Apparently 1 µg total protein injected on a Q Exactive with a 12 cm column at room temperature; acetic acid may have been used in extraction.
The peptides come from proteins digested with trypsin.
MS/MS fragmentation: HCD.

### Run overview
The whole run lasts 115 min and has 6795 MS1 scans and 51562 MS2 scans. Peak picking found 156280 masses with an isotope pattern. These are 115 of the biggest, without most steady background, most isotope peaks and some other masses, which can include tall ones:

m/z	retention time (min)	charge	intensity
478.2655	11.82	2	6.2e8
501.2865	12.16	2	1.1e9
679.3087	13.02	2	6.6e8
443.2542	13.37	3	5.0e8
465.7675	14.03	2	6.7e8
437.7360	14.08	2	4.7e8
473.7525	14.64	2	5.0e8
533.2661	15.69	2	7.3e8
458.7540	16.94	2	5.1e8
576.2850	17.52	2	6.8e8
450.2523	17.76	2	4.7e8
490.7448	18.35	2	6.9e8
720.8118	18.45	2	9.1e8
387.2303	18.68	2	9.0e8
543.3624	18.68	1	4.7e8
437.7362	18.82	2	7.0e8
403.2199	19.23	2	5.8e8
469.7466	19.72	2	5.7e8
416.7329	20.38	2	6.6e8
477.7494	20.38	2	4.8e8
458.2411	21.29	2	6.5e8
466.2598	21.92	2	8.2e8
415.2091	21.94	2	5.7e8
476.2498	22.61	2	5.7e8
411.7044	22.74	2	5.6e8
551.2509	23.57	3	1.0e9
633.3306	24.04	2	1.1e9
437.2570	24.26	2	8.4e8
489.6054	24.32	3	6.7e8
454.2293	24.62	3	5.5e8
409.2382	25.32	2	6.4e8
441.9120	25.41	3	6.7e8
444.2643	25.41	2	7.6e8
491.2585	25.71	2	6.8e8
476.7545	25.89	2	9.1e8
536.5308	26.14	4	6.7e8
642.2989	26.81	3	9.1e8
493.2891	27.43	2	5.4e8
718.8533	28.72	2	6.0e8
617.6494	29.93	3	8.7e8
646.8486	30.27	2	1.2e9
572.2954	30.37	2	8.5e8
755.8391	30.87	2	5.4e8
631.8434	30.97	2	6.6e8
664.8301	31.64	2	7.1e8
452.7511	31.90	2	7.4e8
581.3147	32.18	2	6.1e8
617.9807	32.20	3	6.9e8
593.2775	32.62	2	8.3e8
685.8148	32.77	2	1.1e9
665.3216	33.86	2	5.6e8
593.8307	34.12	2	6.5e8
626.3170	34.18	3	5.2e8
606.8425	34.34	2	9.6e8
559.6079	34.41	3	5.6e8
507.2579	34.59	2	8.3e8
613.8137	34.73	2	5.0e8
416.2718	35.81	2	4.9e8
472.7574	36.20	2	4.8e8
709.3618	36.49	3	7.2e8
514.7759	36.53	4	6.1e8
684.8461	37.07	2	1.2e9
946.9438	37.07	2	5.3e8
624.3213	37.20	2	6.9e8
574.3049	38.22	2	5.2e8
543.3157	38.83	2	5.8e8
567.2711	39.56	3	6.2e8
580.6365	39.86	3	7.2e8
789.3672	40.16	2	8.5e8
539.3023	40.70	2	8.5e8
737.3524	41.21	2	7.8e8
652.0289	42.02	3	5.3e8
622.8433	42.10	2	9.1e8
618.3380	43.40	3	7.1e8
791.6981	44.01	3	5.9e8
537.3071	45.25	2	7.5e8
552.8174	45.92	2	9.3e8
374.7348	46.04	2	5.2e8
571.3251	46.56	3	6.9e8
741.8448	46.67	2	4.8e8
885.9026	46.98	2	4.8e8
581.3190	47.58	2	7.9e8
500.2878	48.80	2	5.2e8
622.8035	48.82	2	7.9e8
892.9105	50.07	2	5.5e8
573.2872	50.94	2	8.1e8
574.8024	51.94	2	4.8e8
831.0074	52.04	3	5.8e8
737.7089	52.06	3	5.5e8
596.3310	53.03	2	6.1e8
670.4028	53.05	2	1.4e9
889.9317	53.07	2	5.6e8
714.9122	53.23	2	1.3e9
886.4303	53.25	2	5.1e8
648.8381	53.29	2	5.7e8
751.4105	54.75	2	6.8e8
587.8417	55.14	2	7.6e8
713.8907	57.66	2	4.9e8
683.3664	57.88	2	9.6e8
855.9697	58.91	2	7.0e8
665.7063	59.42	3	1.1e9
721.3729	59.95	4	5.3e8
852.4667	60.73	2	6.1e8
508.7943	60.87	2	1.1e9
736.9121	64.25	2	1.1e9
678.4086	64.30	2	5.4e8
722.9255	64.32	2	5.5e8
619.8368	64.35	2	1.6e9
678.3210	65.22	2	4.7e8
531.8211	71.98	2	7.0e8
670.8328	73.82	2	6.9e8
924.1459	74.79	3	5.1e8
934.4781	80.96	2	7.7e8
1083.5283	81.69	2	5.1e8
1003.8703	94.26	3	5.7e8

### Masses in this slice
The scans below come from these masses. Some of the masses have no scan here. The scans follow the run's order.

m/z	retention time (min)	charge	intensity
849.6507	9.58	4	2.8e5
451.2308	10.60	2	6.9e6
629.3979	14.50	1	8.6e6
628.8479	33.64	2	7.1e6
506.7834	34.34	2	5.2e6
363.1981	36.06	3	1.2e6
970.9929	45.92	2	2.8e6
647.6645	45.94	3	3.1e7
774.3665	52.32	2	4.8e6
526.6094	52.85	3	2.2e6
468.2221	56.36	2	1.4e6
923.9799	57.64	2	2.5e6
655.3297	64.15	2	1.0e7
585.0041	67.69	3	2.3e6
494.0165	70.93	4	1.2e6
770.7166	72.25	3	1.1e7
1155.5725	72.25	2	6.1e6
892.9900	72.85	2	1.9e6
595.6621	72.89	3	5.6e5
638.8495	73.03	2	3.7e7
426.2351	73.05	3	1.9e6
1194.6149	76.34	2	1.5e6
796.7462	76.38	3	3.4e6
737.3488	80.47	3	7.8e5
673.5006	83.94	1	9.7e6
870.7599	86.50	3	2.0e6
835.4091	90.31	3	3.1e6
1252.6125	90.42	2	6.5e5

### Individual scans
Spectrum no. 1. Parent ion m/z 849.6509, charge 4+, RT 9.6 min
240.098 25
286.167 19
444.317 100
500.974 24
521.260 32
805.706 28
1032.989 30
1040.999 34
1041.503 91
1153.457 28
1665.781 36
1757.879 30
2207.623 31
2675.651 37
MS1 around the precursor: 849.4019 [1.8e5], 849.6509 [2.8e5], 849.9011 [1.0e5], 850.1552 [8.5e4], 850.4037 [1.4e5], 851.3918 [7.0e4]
Annotated peaks: 1041.50 y8 | 521.26 y8^2 | 240.10 b2-H2O
Leading candidate: EQQLYQHQHQQHQQQQQQPQEQQQQR as its M+1 isotope
P(correct): 35%

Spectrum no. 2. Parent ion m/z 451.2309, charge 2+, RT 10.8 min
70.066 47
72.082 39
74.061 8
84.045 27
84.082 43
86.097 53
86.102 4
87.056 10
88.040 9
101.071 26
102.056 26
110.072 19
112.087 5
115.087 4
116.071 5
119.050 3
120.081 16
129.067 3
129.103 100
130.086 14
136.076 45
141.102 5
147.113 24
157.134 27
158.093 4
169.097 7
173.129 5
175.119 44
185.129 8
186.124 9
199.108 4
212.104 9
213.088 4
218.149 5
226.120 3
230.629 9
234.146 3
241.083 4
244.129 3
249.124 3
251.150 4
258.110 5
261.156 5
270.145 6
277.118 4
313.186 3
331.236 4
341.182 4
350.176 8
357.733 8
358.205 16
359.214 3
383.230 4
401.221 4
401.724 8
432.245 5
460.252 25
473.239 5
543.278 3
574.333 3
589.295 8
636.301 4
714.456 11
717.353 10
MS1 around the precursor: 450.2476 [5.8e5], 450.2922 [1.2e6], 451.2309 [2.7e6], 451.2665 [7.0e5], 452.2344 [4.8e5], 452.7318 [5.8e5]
Annotated peaks: none
Leading candidate: no reliable match

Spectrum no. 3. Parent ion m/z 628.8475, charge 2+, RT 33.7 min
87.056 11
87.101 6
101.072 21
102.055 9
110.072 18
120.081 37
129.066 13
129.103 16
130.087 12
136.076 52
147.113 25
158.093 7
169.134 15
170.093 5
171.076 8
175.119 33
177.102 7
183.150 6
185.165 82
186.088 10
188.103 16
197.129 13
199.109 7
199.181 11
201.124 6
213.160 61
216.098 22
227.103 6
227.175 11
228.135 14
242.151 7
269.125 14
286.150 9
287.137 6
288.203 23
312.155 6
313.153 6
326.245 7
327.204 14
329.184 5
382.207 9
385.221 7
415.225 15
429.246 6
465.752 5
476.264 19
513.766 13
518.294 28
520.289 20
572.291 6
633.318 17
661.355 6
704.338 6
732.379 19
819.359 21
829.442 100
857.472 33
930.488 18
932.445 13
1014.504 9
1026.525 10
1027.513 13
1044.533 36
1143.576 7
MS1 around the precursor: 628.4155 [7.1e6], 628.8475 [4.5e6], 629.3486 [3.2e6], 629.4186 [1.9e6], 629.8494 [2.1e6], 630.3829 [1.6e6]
Annotated peaks: 147.11 y1 +K | 857.47 y8 | 429.25 y8^2 | 129.07 b2 +GA | 186.09 b3 +G | 287.14 b4 +T | 129.10 y1-H2O | 130.09 y1-NH3 | 415.23 y4-NH3 | 269.13 b4-H2O | 382.21 b5-H2O | 101.07 a2 | 158.09 a3 | 102.06 imm. E
Leading candidate: GAGTLPSQLVGEK
P(correct): 90%

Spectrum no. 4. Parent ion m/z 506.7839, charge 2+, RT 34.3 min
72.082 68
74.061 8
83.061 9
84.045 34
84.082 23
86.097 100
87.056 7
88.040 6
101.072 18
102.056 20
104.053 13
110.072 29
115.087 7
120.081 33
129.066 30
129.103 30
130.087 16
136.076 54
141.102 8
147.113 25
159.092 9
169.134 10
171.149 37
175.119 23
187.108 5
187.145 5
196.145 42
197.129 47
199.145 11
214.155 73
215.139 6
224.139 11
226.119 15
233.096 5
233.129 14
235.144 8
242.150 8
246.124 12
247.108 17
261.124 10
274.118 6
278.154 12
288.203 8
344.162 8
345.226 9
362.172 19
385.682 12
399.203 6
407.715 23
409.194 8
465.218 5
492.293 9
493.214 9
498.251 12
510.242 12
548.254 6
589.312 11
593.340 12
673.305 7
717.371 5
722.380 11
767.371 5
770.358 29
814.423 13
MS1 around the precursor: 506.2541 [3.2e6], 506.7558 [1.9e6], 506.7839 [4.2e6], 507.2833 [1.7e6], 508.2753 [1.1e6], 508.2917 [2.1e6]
Annotated peaks: 147.11 y1 +K | 589.31 y4 +WQQ | 717.37 y5 +Q | 814.42 y6 +P | 407.72 y6^2 | 199.15 b2 +VV | 129.10 y1-H2O | 130.09 y1-NH3 | 399.20 y6-NH3^2 | 171.15 a2 | 72.08 imm. V | 84.05 imm. Q-NH3 | 84.08 imm. K-NH3 | 101.07 imm. Q | 159.09 imm. W
Leading candidate: VVPQWQQK
P(correct): 60%

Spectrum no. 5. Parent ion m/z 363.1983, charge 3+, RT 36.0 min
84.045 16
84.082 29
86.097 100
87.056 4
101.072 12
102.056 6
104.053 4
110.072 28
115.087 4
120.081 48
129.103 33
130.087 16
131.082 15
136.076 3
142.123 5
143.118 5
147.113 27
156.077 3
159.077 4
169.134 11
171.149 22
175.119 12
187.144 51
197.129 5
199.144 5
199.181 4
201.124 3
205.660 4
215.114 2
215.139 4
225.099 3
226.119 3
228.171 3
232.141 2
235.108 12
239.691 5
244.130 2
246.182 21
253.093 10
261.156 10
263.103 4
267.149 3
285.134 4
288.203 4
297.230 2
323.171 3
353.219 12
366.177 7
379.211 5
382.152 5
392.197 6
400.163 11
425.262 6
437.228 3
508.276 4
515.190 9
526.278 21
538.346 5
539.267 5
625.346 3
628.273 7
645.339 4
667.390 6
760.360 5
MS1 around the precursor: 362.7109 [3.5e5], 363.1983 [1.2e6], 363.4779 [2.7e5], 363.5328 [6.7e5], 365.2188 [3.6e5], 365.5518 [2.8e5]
Annotated peaks: 147.11 y1 +K | 246.18 y2 +V | 508.28 y4 +FD | 645.34 y5 +H | 323.17 y5^2 | 760.36 y6 +D | 437.23 y7^2 +I | 215.14 b2 +TI | 129.10 y1-H2O | 130.09 y1-NH3 | 228.17 y2-H2O | 197.13 b2-H2O | 187.14 a2 | 225.10 internal DH-CO | 235.11 internal FD-CO | 253.09 internal DH | 263.10 internal FD | 285.13 internal HF | 366.18 internal IDH | 400.16 internal DHF | 515.19 internal DHFD | 84.08 imm. K-NH3 | 86.10 imm. L/I | 110.07 imm. H | 120.08 imm. F
Leading candidate: TIIDHFDVK
P(correct): 99%

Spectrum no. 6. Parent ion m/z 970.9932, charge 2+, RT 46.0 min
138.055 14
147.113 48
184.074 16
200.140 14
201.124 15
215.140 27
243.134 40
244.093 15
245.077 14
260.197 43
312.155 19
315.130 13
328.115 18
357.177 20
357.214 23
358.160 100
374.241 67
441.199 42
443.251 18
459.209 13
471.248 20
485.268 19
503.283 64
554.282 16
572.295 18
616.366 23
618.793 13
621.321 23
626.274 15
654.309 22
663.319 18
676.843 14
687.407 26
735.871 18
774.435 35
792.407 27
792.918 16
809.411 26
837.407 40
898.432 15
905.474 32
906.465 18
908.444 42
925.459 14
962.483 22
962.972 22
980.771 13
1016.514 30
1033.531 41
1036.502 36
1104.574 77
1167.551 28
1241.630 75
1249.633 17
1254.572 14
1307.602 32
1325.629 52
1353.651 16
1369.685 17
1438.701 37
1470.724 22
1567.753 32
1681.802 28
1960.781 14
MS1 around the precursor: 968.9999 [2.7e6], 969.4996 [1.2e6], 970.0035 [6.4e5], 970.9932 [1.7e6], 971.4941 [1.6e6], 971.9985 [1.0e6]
Annotated peaks: 147.11 y1 +K | 260.20 y2 +L | 374.24 y3 +N | 503.28 y4 +E | 616.37 y5 +I | 687.41 y6 +A | 774.44 y7 +S | 905.47 y8 +M | 1033.53 y9 +Q | 1104.57 y10 +A | 1241.63 y11 +H | 621.32 y11^2 | 1369.69 y12 +Q | 1470.72 y13 +T | 735.87 y13^2 | 792.41 y14^2 +L | 243.13 b2 +IE | 358.16 b3 +D | 471.25 b4 +L | 572.30 b5 +T | 837.41 b7 +QH | 908.44 b8 +A | 1036.50 b9 +Q | 1167.55 b10 +M | 1254.57 b11 +S | 1325.63 b12 +A | 663.32 b12^2 | 1438.70 b13 +I | 1567.75 b14 +E | 1681.80 b15 +N | 357.21 y3-NH3 | 485.27 y4-H2O | 1016.51 y9-NH3 | 676.84 y12-NH3^2 | 554.28 b5-H2O | 618.79 b11-H2O^2 | 1307.60 b12-H2O | 654.31 b12-H2O^2 | 215.14 a2 | 443.25 a4 | 809.41 a7 | 962.48 precursor-NH3^2 | 244.09 internal EN | 245.08 internal ED | 357.18 internal IEN | 459.21 internal EDLT
Leading candidate: IEDLTQHAQMSAIENLK
P(correct): 99%

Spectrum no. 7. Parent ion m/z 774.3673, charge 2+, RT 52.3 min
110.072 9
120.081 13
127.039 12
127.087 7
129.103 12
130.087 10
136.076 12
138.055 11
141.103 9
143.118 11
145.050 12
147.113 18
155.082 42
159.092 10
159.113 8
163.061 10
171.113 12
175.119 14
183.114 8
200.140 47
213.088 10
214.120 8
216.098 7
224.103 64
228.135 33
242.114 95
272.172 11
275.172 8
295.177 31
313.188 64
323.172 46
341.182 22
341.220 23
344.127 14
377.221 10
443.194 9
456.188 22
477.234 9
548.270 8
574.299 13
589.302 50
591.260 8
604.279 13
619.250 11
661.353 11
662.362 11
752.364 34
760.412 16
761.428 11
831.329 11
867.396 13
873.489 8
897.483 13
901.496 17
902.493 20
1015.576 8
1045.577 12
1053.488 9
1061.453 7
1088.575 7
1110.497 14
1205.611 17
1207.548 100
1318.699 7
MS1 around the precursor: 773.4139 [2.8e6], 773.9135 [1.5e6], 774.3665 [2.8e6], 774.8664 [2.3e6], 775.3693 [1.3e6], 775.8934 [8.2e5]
Annotated peaks: 147.11 y1 +K | 377.22 y3 +MV | 589.30 y5 +PD | 752.36 y6 +Y | 867.40 y7 +D | 1053.49 y8 +W | 1110.50 y9 +G | 1207.55 y10 +P | 604.28 y10^2 | 155.08 b2 +PG | 242.11 b3 +S | 341.18 b4 +V | 129.10 y1-H2O | 130.09 y1-NH3 | 224.10 b3-H2O | 323.17 b4-H2O | 127.09 a2 | 214.12 a3 | 313.19 a4 | 213.09 internal PD | 344.13 internal PDM | 443.19 internal PDMV | 456.19 internal PGWD | 619.25 internal PGWDY | 136.08 imm. Y | 159.09 imm. W
Leading candidate: PGSVPGWDYPDMVK
P(correct): 99%

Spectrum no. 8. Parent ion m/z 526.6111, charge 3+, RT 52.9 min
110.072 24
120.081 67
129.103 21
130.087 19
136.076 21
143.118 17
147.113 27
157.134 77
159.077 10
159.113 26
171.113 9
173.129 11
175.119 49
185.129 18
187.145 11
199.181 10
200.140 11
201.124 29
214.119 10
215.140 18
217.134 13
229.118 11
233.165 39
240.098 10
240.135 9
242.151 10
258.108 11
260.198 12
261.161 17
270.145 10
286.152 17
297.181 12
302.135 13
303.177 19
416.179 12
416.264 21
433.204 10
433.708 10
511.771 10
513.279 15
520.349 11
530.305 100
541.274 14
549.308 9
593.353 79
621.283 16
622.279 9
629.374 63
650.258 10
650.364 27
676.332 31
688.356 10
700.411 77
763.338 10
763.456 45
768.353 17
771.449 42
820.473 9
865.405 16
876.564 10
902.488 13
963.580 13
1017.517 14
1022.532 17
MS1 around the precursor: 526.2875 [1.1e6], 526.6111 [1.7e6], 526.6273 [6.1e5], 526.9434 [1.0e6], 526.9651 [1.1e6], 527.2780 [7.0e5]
Annotated peaks: 175.12 y1 +R | 303.18 y2 +Q | 416.26 y3 +I | 530.31 y4 +N | 629.37 y5 +V | 700.41 y6 +A | 771.45 y7 +A | 902.49 y8 +M | 1017.52 y9 +D | 261.16 b2 +LF | 676.33 b7 | 286.15 y2-NH3 | 513.28 y4-NH3 | 233.17 a2 | 143.12 internal AV-CO | 171.11 internal AV | 214.12 internal VN | 242.15 internal IQ | 302.14 internal SVD | 120.08 imm. F
Leading candidate: LFGGSVDMAAVNIQR
P(correct): 99%

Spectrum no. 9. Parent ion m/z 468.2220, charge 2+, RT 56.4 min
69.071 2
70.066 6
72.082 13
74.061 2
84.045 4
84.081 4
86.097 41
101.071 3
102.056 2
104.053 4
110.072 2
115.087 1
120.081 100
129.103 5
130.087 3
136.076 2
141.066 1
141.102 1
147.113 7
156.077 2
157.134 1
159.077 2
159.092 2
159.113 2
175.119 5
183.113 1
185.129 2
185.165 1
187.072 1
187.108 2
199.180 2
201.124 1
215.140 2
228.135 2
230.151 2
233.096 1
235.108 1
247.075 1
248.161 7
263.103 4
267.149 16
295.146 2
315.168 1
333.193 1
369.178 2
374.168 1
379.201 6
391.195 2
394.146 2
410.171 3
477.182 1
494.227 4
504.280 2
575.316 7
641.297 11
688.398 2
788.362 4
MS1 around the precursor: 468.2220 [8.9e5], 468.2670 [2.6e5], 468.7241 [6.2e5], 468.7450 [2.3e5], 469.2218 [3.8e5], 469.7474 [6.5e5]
Annotated peaks: 147.11 y1 +K | 248.16 y2 +T | 379.20 y3 +M | 494.23 y4 +D | 641.30 y5 +F | 788.36 y6 +F | 295.15 b2 +FF | 129.10 y1-H2O | 130.09 y1-NH3 | 230.15 y2-H2O | 267.15 a2 | 233.10 internal MT | 235.11 internal FD-CO | 247.08 internal DM | 263.10 internal FD | 394.15 internal FDM | 410.17 internal FFD | 74.06 imm. T | 84.08 imm. K-NH3 | 104.05 imm. M | 120.08 imm. F
Leading candidate: FFFDMTK
P(correct): 99%

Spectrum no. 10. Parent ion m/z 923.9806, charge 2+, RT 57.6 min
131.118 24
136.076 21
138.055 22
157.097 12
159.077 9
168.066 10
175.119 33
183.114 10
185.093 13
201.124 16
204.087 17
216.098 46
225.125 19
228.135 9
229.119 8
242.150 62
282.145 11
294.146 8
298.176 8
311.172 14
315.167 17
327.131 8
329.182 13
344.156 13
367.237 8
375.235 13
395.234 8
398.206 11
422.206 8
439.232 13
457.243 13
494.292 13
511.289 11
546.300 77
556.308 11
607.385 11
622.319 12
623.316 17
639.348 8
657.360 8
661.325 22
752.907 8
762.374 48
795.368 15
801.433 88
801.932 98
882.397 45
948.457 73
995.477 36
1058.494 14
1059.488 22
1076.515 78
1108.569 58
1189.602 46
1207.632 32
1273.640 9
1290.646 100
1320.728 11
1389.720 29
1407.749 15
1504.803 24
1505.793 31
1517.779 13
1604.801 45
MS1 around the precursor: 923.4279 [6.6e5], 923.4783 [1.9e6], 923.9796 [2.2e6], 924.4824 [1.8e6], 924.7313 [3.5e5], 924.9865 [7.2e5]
Annotated peaks: 175.12 y1 +R | 623.32 y5 | 795.37 y7 +GD | 882.40 y8 +S | 995.48 y9 +I | 1108.57 y10 +L | 1207.63 y11 +V | 1320.73 y12 +L | 1407.75 y13 +S | 1504.80 y14 +P | 752.91 y14^2 | 801.43 y15^2 +P | 159.08 b2 +SA | 422.21 b5-H2O | 622.32 b7-H2O | 282.15 internal SPP | 298.18 internal PSL | 607.39 internal PPSLVL | 136.08 imm. Y | 801.93 y15^2 13C
Leading candidate: SASPPSLVLISGDEVYGR
P(correct): 99%
Probably co-isolated: LQSQVTLQWTDGNTVR (2+, m/z 923.48): 242.15 b2 | 329.18 b3 | 375.24 y3 | 457.24 b4 | 546.30 y5 | 556.31 b5 | 657.36 b6 | 661.33 y6 | 762.37 y7 | 948.46 y8 | 1076.52 y9 | 1189.60 y10 | 1290.65 y11 | 1389.72 y12 | 1517.78 y13 | 1604.80 y14

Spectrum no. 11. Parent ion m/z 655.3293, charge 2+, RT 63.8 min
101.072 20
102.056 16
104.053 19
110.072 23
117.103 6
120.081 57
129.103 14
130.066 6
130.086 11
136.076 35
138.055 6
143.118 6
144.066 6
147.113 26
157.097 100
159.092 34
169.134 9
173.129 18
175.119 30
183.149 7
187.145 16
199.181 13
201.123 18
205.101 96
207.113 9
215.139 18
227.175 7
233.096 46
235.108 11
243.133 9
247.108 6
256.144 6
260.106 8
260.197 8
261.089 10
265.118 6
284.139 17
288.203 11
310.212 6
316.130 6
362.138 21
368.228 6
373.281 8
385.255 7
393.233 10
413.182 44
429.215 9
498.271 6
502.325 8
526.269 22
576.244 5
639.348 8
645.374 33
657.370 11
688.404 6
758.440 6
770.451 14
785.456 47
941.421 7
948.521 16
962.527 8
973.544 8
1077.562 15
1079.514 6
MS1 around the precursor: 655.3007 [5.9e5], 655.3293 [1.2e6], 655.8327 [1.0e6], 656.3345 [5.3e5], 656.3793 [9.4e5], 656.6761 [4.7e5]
Annotated peaks: 147.11 y1 +K | 260.20 y2 +I | 373.28 y3 +I | 502.33 y4 +E | 688.40 y5 +W | 785.46 y6 +P | 393.23 y6^2 | 948.52 y7 +Y | 1077.56 y8 +E | 233.10 b2 +TM | 362.14 b3 +E | 129.10 y1-H2O | 130.09 y1-NH3 | 205.10 a2 | 413.18 internal PWE | 429.22 internal WEI | 526.27 internal PWEI | 576.24 internal EYPW | 639.35 internal PWEII | 102.06 imm. E | 104.05 imm. M | 136.08 imm. Y | 159.09 imm. W
Leading candidate: TMEYPWEIIK
P(correct): 99%

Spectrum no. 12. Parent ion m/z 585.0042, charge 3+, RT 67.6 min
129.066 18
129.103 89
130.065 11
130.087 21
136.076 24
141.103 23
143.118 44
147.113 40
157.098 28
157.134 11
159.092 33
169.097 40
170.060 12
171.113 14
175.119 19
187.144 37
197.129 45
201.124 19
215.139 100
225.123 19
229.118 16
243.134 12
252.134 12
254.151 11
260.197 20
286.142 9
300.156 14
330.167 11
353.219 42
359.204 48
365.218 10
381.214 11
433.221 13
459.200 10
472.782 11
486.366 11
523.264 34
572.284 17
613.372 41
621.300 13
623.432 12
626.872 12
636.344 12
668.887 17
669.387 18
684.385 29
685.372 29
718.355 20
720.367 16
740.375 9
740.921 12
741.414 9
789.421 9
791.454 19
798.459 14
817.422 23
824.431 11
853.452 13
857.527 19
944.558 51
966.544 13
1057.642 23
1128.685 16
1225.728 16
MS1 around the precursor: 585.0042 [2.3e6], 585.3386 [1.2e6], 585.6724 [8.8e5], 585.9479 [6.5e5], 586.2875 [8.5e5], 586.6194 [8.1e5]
Annotated peaks: 147.11 y1 +K | 260.20 y2 +I | 187.14 y3^2 +I | 486.37 y4 +L | 857.53 y7 +SFH | 944.56 y8 +S | 472.78 y8^2 | 1057.64 y9 +L | 1128.69 y10 +A | 1225.73 y11 +P | 613.37 y11^2 | 243.13 b2 +EI | 300.16 b3 +G | 129.10 y1-H2O | 130.09 y1-NH3 | 668.89 y12-H2O^2 | 225.12 b2-H2O | 381.21 b4-H2O | 215.14 a2 | 286.14 internal GVE | 459.20 internal SSFH | 669.39 y12-H2O^2 13C
Leading candidate: EIGVEPALSSFHLIIK
P(correct): 99%

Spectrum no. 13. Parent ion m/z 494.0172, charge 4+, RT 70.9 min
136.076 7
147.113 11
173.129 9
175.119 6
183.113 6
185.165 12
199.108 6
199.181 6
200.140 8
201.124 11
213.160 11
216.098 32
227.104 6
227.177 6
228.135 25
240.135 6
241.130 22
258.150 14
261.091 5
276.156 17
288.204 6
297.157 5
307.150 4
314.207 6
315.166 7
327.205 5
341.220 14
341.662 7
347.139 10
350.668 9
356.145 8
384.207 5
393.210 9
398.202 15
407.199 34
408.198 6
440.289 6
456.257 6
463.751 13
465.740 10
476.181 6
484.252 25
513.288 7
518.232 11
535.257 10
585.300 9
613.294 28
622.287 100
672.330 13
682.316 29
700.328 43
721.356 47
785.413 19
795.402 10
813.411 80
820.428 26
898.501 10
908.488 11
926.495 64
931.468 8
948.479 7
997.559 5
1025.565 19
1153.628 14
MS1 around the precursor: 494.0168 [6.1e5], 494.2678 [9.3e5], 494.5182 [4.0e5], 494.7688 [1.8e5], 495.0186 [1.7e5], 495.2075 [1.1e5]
Annotated peaks: 147.11 y1 +K | 276.16 y2 +E | 407.20 y3 +M | 535.26 y4 +Q | 622.29 y5 +S | 721.36 y6 +V | 820.43 y7 +V | 948.48 y8 +Q | 484.25 b4 | 613.29 b5 +E | 307.15 b5^2 | 700.33 b6 +S | 350.67 b6^2 | 813.41 b7 +L | 926.50 b8 +L | 463.75 b8^2 | 1025.57 b9 +V | 513.29 b9^2 | 1153.63 b10 +Q | 518.23 y4-NH3 | 931.47 y8-NH3 | 465.74 y8-H2O^2 | 241.13 b2-NH3 | 682.32 b6-H2O | 341.66 b6-H2O^2 | 795.40 b7-H2O | 398.20 b7-H2O^2 | 908.49 b8-H2O | 456.26 a4 | 585.30 a5 | 672.33 a6 | 785.41 a7 | 898.50 a8 | 173.13 internal SL-CO | 183.11 internal SL-H2O | 185.17 internal LV-CO | 199.11 internal PE-CO | 199.18 internal LL-CO | 200.14 internal VQ-CO | 201.12 internal SL | 213.16 internal LV | 216.10 internal SQ | 227.10 internal PE | 227.18 internal LL | 228.14 internal VQ | 261.09 internal ME | 297.16 internal VSQ-H2O | 314.21 internal SLL | 315.17 internal VSQ | 327.21 internal VQV | 341.22 internal LVQ | 347.14 internal SQM | 356.15 internal PEE | 440.29 internal LVQV | 476.18 internal SQME
Leading candidate: TRPEESLLVQVVSQMEK
P(correct): 99%

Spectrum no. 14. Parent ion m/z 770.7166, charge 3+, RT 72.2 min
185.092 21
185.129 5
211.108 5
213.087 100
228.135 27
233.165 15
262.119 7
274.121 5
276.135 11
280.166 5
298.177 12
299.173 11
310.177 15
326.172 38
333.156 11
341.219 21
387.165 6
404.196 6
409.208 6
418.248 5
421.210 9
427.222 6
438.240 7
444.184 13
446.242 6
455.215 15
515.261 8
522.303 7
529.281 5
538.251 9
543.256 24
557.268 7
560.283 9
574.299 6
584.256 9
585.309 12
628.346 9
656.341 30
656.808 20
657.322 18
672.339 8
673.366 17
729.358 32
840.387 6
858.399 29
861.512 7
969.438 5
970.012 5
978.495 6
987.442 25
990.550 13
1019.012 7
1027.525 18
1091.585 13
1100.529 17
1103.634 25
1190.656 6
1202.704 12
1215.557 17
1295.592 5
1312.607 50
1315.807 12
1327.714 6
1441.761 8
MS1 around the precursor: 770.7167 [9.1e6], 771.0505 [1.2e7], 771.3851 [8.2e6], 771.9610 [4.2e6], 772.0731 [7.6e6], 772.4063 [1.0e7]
Annotated peaks: 310.18 y2 +YK | 438.24 y3 +Q | 585.31 y4 +F | 672.34 y5 +S | 729.36 y6 +G | 858.40 y7 +E | 987.44 y8 +E | 1100.53 y9 +L | 1215.56 y10 +D | 1312.61 y11 +P | 656.81 y11^2 | 185.13 b2 +IA | 299.17 b3 +N | 446.24 b4 +F | 574.30 b6 +AG | 673.37 b7 +V | 421.21 y3-NH3 | 211.11 y3-NH3^2 | 840.39 y7-H2O | 969.44 y8-H2O | 1295.59 y11-NH3 | 557.27 b6-NH3 | 656.34 b7-NH3 | 418.25 a4 | 228.14 internal AGV | 276.14 internal FAG | 326.17 internal PDI | 333.16 internal ANF | 404.20 internal ANFA | 455.22 internal PDLE | 538.25 internal PDIPD | 584.26 internal PDLEE
Leading candidate: IANFAGVPDIPDLEEGSFQYK
P(correct): 99%

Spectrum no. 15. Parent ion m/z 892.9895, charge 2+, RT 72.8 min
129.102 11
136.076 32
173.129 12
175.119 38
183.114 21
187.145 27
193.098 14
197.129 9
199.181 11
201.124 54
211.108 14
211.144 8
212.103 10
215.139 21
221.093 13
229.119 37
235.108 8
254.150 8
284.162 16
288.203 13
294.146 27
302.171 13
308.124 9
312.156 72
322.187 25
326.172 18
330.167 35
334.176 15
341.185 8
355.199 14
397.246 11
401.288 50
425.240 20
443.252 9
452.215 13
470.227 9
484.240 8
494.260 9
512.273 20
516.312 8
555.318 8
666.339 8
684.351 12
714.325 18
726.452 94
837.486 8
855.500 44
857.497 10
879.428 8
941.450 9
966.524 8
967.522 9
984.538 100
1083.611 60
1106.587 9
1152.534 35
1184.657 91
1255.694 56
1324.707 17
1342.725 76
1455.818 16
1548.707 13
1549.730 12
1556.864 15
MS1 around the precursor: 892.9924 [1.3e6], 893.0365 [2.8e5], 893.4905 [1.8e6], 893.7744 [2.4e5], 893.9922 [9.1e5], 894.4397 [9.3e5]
Annotated peaks: 175.12 y1 +R | 288.20 y2 +L | 401.29 y3 +L | 516.31 y4 +D | 726.45 y6 +PL | 855.50 y7 +E | 984.54 y8 +E | 1083.61 y9 +V | 1184.66 y10 +T | 1255.69 y11 +A | 1342.73 y12 +S | 1455.82 y13 +L | 1556.86 y14 +T | 229.12 b2 +EV | 330.17 b3 +T | 443.25 b4 +L | 837.49 y7-H2O | 966.52 y8-H2O | 967.52 y8-NH3 | 1324.71 y12-H2O | 211.11 b2-H2O | 312.16 b3-H2O | 425.24 b4-H2O | 512.27 b5-H2O | 201.12 a2 | 302.17 a3 | 187.15 internal TL-CO | 197.13 internal TL-H2O | 211.14 internal PL | 215.14 internal TL | 326.17 internal PLD
Leading candidate: EVTLSATVEEPLDLLR
P(correct): 99%

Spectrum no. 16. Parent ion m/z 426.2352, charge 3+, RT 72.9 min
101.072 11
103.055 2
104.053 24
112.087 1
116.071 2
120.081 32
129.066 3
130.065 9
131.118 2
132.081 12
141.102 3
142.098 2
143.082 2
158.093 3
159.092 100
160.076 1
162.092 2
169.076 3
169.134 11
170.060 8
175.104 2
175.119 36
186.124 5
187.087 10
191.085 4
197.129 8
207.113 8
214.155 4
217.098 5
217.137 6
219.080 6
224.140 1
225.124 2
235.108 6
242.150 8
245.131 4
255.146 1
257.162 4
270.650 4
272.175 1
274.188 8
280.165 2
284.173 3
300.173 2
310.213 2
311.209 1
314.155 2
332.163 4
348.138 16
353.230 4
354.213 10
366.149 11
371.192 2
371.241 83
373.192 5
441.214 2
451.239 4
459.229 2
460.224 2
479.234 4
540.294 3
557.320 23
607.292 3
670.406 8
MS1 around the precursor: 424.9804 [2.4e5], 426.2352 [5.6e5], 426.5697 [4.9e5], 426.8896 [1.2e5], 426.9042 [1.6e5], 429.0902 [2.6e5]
Annotated peaks: 175.12 y1 +R | 274.19 y2 +V | 371.24 y3 +P | 186.12 y3^2 | 557.32 y4 +W | 670.41 y5 +I | 235.11 b2 +FS | 366.15 b3 +M | 479.23 b4 +L | 607.29 b5 +Q | 158.09 y1-NH3 | 257.16 y2-NH3 | 353.23 y3-H2O | 354.21 y3-NH3 | 540.29 y4-NH3 | 270.65 y4-NH3^2 | 217.10 b2-H2O | 348.14 b3-H2O | 207.11 a2 | 451.24 a4 | 169.13 internal PV-CO | 191.09 internal SM-CO | 197.13 internal PV | 214.16 internal LQ-CO | 217.14 internal ML-CO | 219.08 internal SM | 242.15 internal LQ | 245.13 internal ML | 272.18 internal IW-CO | 300.17 internal IW | 314.16 internal SML-H2O | 332.16 internal SML | 373.19 internal MLQ | 460.22 internal SMLQ | 101.07 imm. Q | 104.05 imm. M | 112.09 imm. R-NH3 | 120.08 imm. F | 159.09 imm. W
Leading candidate: FSMLQIWPVR
P(correct): 99%

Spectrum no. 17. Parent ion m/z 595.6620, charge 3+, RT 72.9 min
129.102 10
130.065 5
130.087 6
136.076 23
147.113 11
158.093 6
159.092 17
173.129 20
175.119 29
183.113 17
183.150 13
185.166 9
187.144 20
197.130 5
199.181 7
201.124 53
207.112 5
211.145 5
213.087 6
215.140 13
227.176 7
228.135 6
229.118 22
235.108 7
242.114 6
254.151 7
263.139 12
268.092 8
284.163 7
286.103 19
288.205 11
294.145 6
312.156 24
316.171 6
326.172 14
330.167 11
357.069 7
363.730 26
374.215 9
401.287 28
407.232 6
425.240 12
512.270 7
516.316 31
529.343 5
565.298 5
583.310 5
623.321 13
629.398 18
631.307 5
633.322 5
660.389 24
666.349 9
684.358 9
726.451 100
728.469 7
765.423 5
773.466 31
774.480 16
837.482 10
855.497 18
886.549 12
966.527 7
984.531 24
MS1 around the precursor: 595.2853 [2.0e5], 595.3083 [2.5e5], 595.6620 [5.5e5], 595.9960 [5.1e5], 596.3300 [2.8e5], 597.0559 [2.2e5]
Same neutral mass as scan 15, in a different charge state and at about the same time. The peaks in common include that scan's b3, y1, y2, y3, y4, y6, y7 and y8.
Annotated peaks: 175.12 y1 +R | 288.21 y2 +L | 401.29 y3 +L | 516.32 y4 +D | 629.40 y5 +L | 726.45 y6 +P | 363.73 y6^2 | 855.50 y7 +E | 984.53 y8 +E | 229.12 b2 +EV | 330.17 b3 +T | 158.09 y1-NH3 | 837.48 y7-H2O | 966.53 y8-H2O | 312.16 b3-H2O | 425.24 b4-H2O | 512.27 b5-H2O | 583.31 b6-H2O | 684.36 b7-H2O | 201.12 a2 | 183.15 internal PL-CO | 187.14 internal TL-CO | 197.13 internal TL-H2O | 199.18 internal LL-CO | 211.15 internal PL | 215.14 internal TL | 227.18 internal LL | 326.17 internal PLD
Leading candidate: EVTLSATVEEPLDLLR
P(correct): 99%

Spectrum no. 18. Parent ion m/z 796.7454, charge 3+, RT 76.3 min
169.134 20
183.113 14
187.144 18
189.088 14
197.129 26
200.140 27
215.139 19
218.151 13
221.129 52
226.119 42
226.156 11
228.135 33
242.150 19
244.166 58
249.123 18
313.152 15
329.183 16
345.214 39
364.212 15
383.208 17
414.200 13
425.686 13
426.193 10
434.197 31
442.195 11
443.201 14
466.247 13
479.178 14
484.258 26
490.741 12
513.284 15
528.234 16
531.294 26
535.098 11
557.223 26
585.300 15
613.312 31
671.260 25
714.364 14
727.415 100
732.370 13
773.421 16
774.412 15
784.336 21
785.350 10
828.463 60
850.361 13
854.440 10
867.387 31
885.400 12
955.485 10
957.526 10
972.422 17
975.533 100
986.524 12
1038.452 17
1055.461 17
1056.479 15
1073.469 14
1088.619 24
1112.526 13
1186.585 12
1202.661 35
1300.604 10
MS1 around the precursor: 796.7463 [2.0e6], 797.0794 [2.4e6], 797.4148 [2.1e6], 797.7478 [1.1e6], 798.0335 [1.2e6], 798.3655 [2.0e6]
Annotated peaks: 244.17 y2 +PK | 345.21 y3 +T | 531.29 y4 +W | 727.42 y6 +PV | 364.21 y6^2 | 828.46 y7 +T | 975.53 y8 +F | 1088.62 y9 +I | 1202.66 y10 +N | 189.09 b2 +TS | 414.20 b4 +PQ | 972.42 b9 | 1073.47 b10 +T | 1300.60 b12 +LN | 226.16 y2-H2O | 513.28 y4-H2O | 957.53 y8-H2O | 1055.46 b10-H2O | 313.15 internal SPQ | 329.18 internal NLT | 383.21 internal PVW | 442.20 internal PQSE | 484.26 internal TPVW | 557.22 internal PQSED | 671.26 internal PQSEDN
Leading candidate: TSPQSEDNLTLNIFTPVWTPK
P(correct): 99%

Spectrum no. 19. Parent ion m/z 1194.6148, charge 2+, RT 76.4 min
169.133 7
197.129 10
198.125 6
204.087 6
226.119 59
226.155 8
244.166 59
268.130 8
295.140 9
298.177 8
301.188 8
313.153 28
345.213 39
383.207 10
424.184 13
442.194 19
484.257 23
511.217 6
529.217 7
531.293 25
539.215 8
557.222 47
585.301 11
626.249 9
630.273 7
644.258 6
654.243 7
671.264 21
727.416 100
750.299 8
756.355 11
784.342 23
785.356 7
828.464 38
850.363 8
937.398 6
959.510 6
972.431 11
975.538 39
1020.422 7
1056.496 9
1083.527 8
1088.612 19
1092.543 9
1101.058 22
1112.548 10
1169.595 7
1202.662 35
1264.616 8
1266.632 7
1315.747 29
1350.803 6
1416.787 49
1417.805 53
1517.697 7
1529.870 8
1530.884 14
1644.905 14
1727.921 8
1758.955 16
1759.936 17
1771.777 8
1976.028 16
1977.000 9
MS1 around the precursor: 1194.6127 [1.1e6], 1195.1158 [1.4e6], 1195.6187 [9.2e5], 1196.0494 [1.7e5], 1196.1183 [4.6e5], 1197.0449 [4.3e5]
Same neutral mass as scan 18, in a different charge state and at about the same time. The peaks in common include scan 18's y2, y3, y4, y6, y7, y8, y9 and y10.
Annotated peaks: 244.17 y2 +PK | 345.21 y3 +T | 531.29 y4 +W | 727.42 y6 +PV | 828.46 y7 +T | 975.54 y8 +F | 1088.61 y9 +I | 1202.66 y10 +N | 1315.75 y11 +L | 1416.79 y12 +T | 1529.87 y13 +L | 1758.96 y15 +DN | 630.27 b6 | 972.43 b9 +DNL | 226.16 y2-H2O | 268.13 b3-H2O | 169.13 internal PV-CO | 197.13 internal PV | 198.13 internal PQ-CO | 226.12 internal PQ | 295.14 internal SPQ-H2O | 298.18 internal TPV | 313.15 internal SPQ | 383.21 internal PVW | 442.19 internal PQSE | 484.26 internal TPVW | 557.22 internal PQSED | 671.26 internal PQSEDN | 1530.88 y13 13C
Leading candidate: TSPQSEDNLTLNIFTPVWTPK
P(correct): 99%

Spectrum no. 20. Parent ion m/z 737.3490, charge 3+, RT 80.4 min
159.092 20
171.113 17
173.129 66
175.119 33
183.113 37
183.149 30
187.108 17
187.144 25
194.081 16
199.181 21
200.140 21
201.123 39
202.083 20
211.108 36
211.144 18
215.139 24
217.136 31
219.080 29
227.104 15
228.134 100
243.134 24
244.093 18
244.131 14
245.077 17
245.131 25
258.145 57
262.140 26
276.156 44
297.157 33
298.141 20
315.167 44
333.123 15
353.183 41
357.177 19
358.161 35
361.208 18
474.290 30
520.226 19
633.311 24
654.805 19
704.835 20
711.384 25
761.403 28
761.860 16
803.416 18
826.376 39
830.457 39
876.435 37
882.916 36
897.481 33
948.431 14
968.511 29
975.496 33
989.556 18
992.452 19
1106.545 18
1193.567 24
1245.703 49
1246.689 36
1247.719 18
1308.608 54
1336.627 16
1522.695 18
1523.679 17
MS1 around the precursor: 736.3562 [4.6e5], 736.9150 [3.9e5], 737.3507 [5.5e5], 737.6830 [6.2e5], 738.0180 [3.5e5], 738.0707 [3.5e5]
Annotated peaks: 276.16 y2 +EK | 520.23 y4 +ED | 633.31 y5 +L | 761.40 y6 +K | 876.44 y7 +D | 975.50 y8 +V | 1106.55 y9 +M | 1193.57 y10 +S | 1308.61 y11 +D | 654.81 y11^2 | 1522.70 y13 +DV | 761.86 y13^2 | 826.38 y14^2 +E | 882.92 y15^2 +I | 948.43 y16^2 +M | 228.13 b2 +LN | 315.17 b3 +S | 258.15 y2-H2O | 211.11 b2-NH3 | 297.16 b3-H2O | 298.14 b3-NH3 | 200.14 a2 | 202.08 internal NS | 215.14 internal IE-CO | 217.14 internal MI-CO | 219.08 internal SM | 243.13 internal IE | 244.13 internal DK | 245.08 internal ED | 245.13 internal MI | 333.12 internal NSM | 358.16 internal IED
Leading candidate: LNSMIEDVDSMVDKLEDEK
P(correct): 99%

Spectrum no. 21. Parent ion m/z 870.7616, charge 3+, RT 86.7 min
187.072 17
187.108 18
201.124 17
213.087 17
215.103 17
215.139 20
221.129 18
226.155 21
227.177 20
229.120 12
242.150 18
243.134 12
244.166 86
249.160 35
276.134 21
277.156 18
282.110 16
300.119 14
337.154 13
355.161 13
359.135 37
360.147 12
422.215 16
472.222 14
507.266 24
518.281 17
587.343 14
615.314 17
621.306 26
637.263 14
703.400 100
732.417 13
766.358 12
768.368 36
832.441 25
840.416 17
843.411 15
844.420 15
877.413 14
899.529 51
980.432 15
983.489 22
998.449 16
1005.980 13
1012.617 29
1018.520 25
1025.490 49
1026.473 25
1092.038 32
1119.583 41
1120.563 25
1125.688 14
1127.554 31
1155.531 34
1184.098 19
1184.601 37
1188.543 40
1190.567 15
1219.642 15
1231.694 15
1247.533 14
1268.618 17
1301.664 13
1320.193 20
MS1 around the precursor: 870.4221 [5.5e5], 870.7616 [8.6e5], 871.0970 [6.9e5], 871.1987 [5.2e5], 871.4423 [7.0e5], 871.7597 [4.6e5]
Annotated peaks: 507.27 y4 | 621.31 y5 +N | 768.37 y6 +F | 1025.49 y9 +GEA | 1188.54 y10 +Y | 277.16 b2 +YL | 249.16 a2
Leading candidate: YLLDGTVFIGDNIYGEAFNC[+57.0215]LSK as its M+1 isotope
P(correct): 90%

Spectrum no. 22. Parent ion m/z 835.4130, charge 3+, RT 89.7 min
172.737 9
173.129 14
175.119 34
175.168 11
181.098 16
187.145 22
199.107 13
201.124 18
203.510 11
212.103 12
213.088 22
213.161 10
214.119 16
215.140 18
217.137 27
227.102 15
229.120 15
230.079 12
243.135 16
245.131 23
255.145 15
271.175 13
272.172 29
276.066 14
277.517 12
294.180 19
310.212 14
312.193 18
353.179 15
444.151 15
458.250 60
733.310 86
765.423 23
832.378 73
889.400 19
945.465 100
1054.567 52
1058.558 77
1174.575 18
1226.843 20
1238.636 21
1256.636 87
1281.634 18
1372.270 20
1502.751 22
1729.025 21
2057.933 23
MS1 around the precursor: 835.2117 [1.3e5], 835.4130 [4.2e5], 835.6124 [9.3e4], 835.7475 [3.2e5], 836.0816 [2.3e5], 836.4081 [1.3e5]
Annotated peaks: 175.12 y1 +R | 272.17 y2 +P | 458.25 y3 +W | 733.31 y5 +C[+57.0215]D | 832.38 y6 +V | 945.47 y7 +L | 1058.56 y8 +I | 1256.64 y10 +PT | 245.13 b2 +IM | 255.15 y2-NH3 | 1238.64 y10-H2O | 217.14 a2 | 173.13 internal SL-CO | 181.10 internal PT-H2O | 187.15 internal TI-CO | 199.11 internal PT | 201.12 internal SL | 212.10 internal NP | 213.16 internal LV | 215.14 internal TI | 276.07 internal DC[+57.0215] | 294.18 internal PTI-H2O | 312.19 internal PTI
Leading candidate: IMDC[+57.0215]PASLVFNPTILVC[+57.0215]DWPR
P(correct): 90%

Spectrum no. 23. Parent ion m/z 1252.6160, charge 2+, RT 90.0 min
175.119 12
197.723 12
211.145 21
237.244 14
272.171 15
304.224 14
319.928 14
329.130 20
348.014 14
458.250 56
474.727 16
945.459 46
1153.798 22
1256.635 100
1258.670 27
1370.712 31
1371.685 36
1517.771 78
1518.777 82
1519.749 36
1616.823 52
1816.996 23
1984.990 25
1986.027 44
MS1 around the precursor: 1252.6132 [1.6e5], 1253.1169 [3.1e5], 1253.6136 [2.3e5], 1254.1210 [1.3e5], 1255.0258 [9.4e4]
Same neutral mass as scan 22, at another charge and at about the same time. The peaks in common include that scan's y1, y2, y3, y7 and y10.
Annotated peaks: 175.12 y1 +R | 272.17 y2 +P | 458.25 y3 +W | 945.46 y7 | 1256.64 y10 +PTI | 1517.77 y12 +FN | 1616.82 y13 +V | 1518.78 y12 13C
Leading candidate: IMDC[+57.0215]PASLVFNPTILVC[+57.0215]DWPR
P(correct): 90%

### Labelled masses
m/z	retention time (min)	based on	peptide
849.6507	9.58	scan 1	EQQLYQHQHQQHQQQQQQPQEQQQQR as its M+1 isotope (only a guess)
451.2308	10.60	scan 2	not assigned
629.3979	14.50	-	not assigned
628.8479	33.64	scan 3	GAGTLPSQLVGEK
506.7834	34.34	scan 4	VVPQWQQK (uncertain)
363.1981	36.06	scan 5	TIIDHFDVK
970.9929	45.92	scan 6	IEDLTQHAQMSAIENLK
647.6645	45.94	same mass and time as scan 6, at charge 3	IEDLTQHAQMSAIENLK
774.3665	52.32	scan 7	PGSVPGWDYPDMVK
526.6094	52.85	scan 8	LFGGSVDMAAVNIQR
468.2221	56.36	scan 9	FFFDMTK
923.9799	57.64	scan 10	SASPPSLVLISGDEVYGR
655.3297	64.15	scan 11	TMEYPWEIIK
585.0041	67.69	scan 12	EIGVEPALSSFHLIIK
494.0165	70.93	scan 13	TRPEESLLVQVVSQMEK
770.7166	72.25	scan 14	IANFAGVPDIPDLEEGSFQYK
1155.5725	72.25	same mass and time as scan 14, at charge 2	IANFAGVPDIPDLEEGSFQYK
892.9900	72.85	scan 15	EVTLSATVEEPLDLLR
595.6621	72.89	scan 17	EVTLSATVEEPLDLLR
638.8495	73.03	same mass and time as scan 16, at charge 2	FSMLQIWPVR
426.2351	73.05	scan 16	FSMLQIWPVR
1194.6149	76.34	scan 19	TSPQSEDNLTLNIFTPVWTPK
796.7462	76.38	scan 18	TSPQSEDNLTLNIFTPVWTPK
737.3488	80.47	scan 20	LNSMIEDVDSMVDKLEDEK
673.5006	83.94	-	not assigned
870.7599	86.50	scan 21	YLLDGTVFIGDNIYGEAFNC[+57.0215]LSK as its M+1 isotope
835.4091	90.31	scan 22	IMDC[+57.0215]PASLVFNPTILVC[+57.0215]DWPR
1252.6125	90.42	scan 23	IMDC[+57.0215]PASLVFNPTILVC[+57.0215]DWPR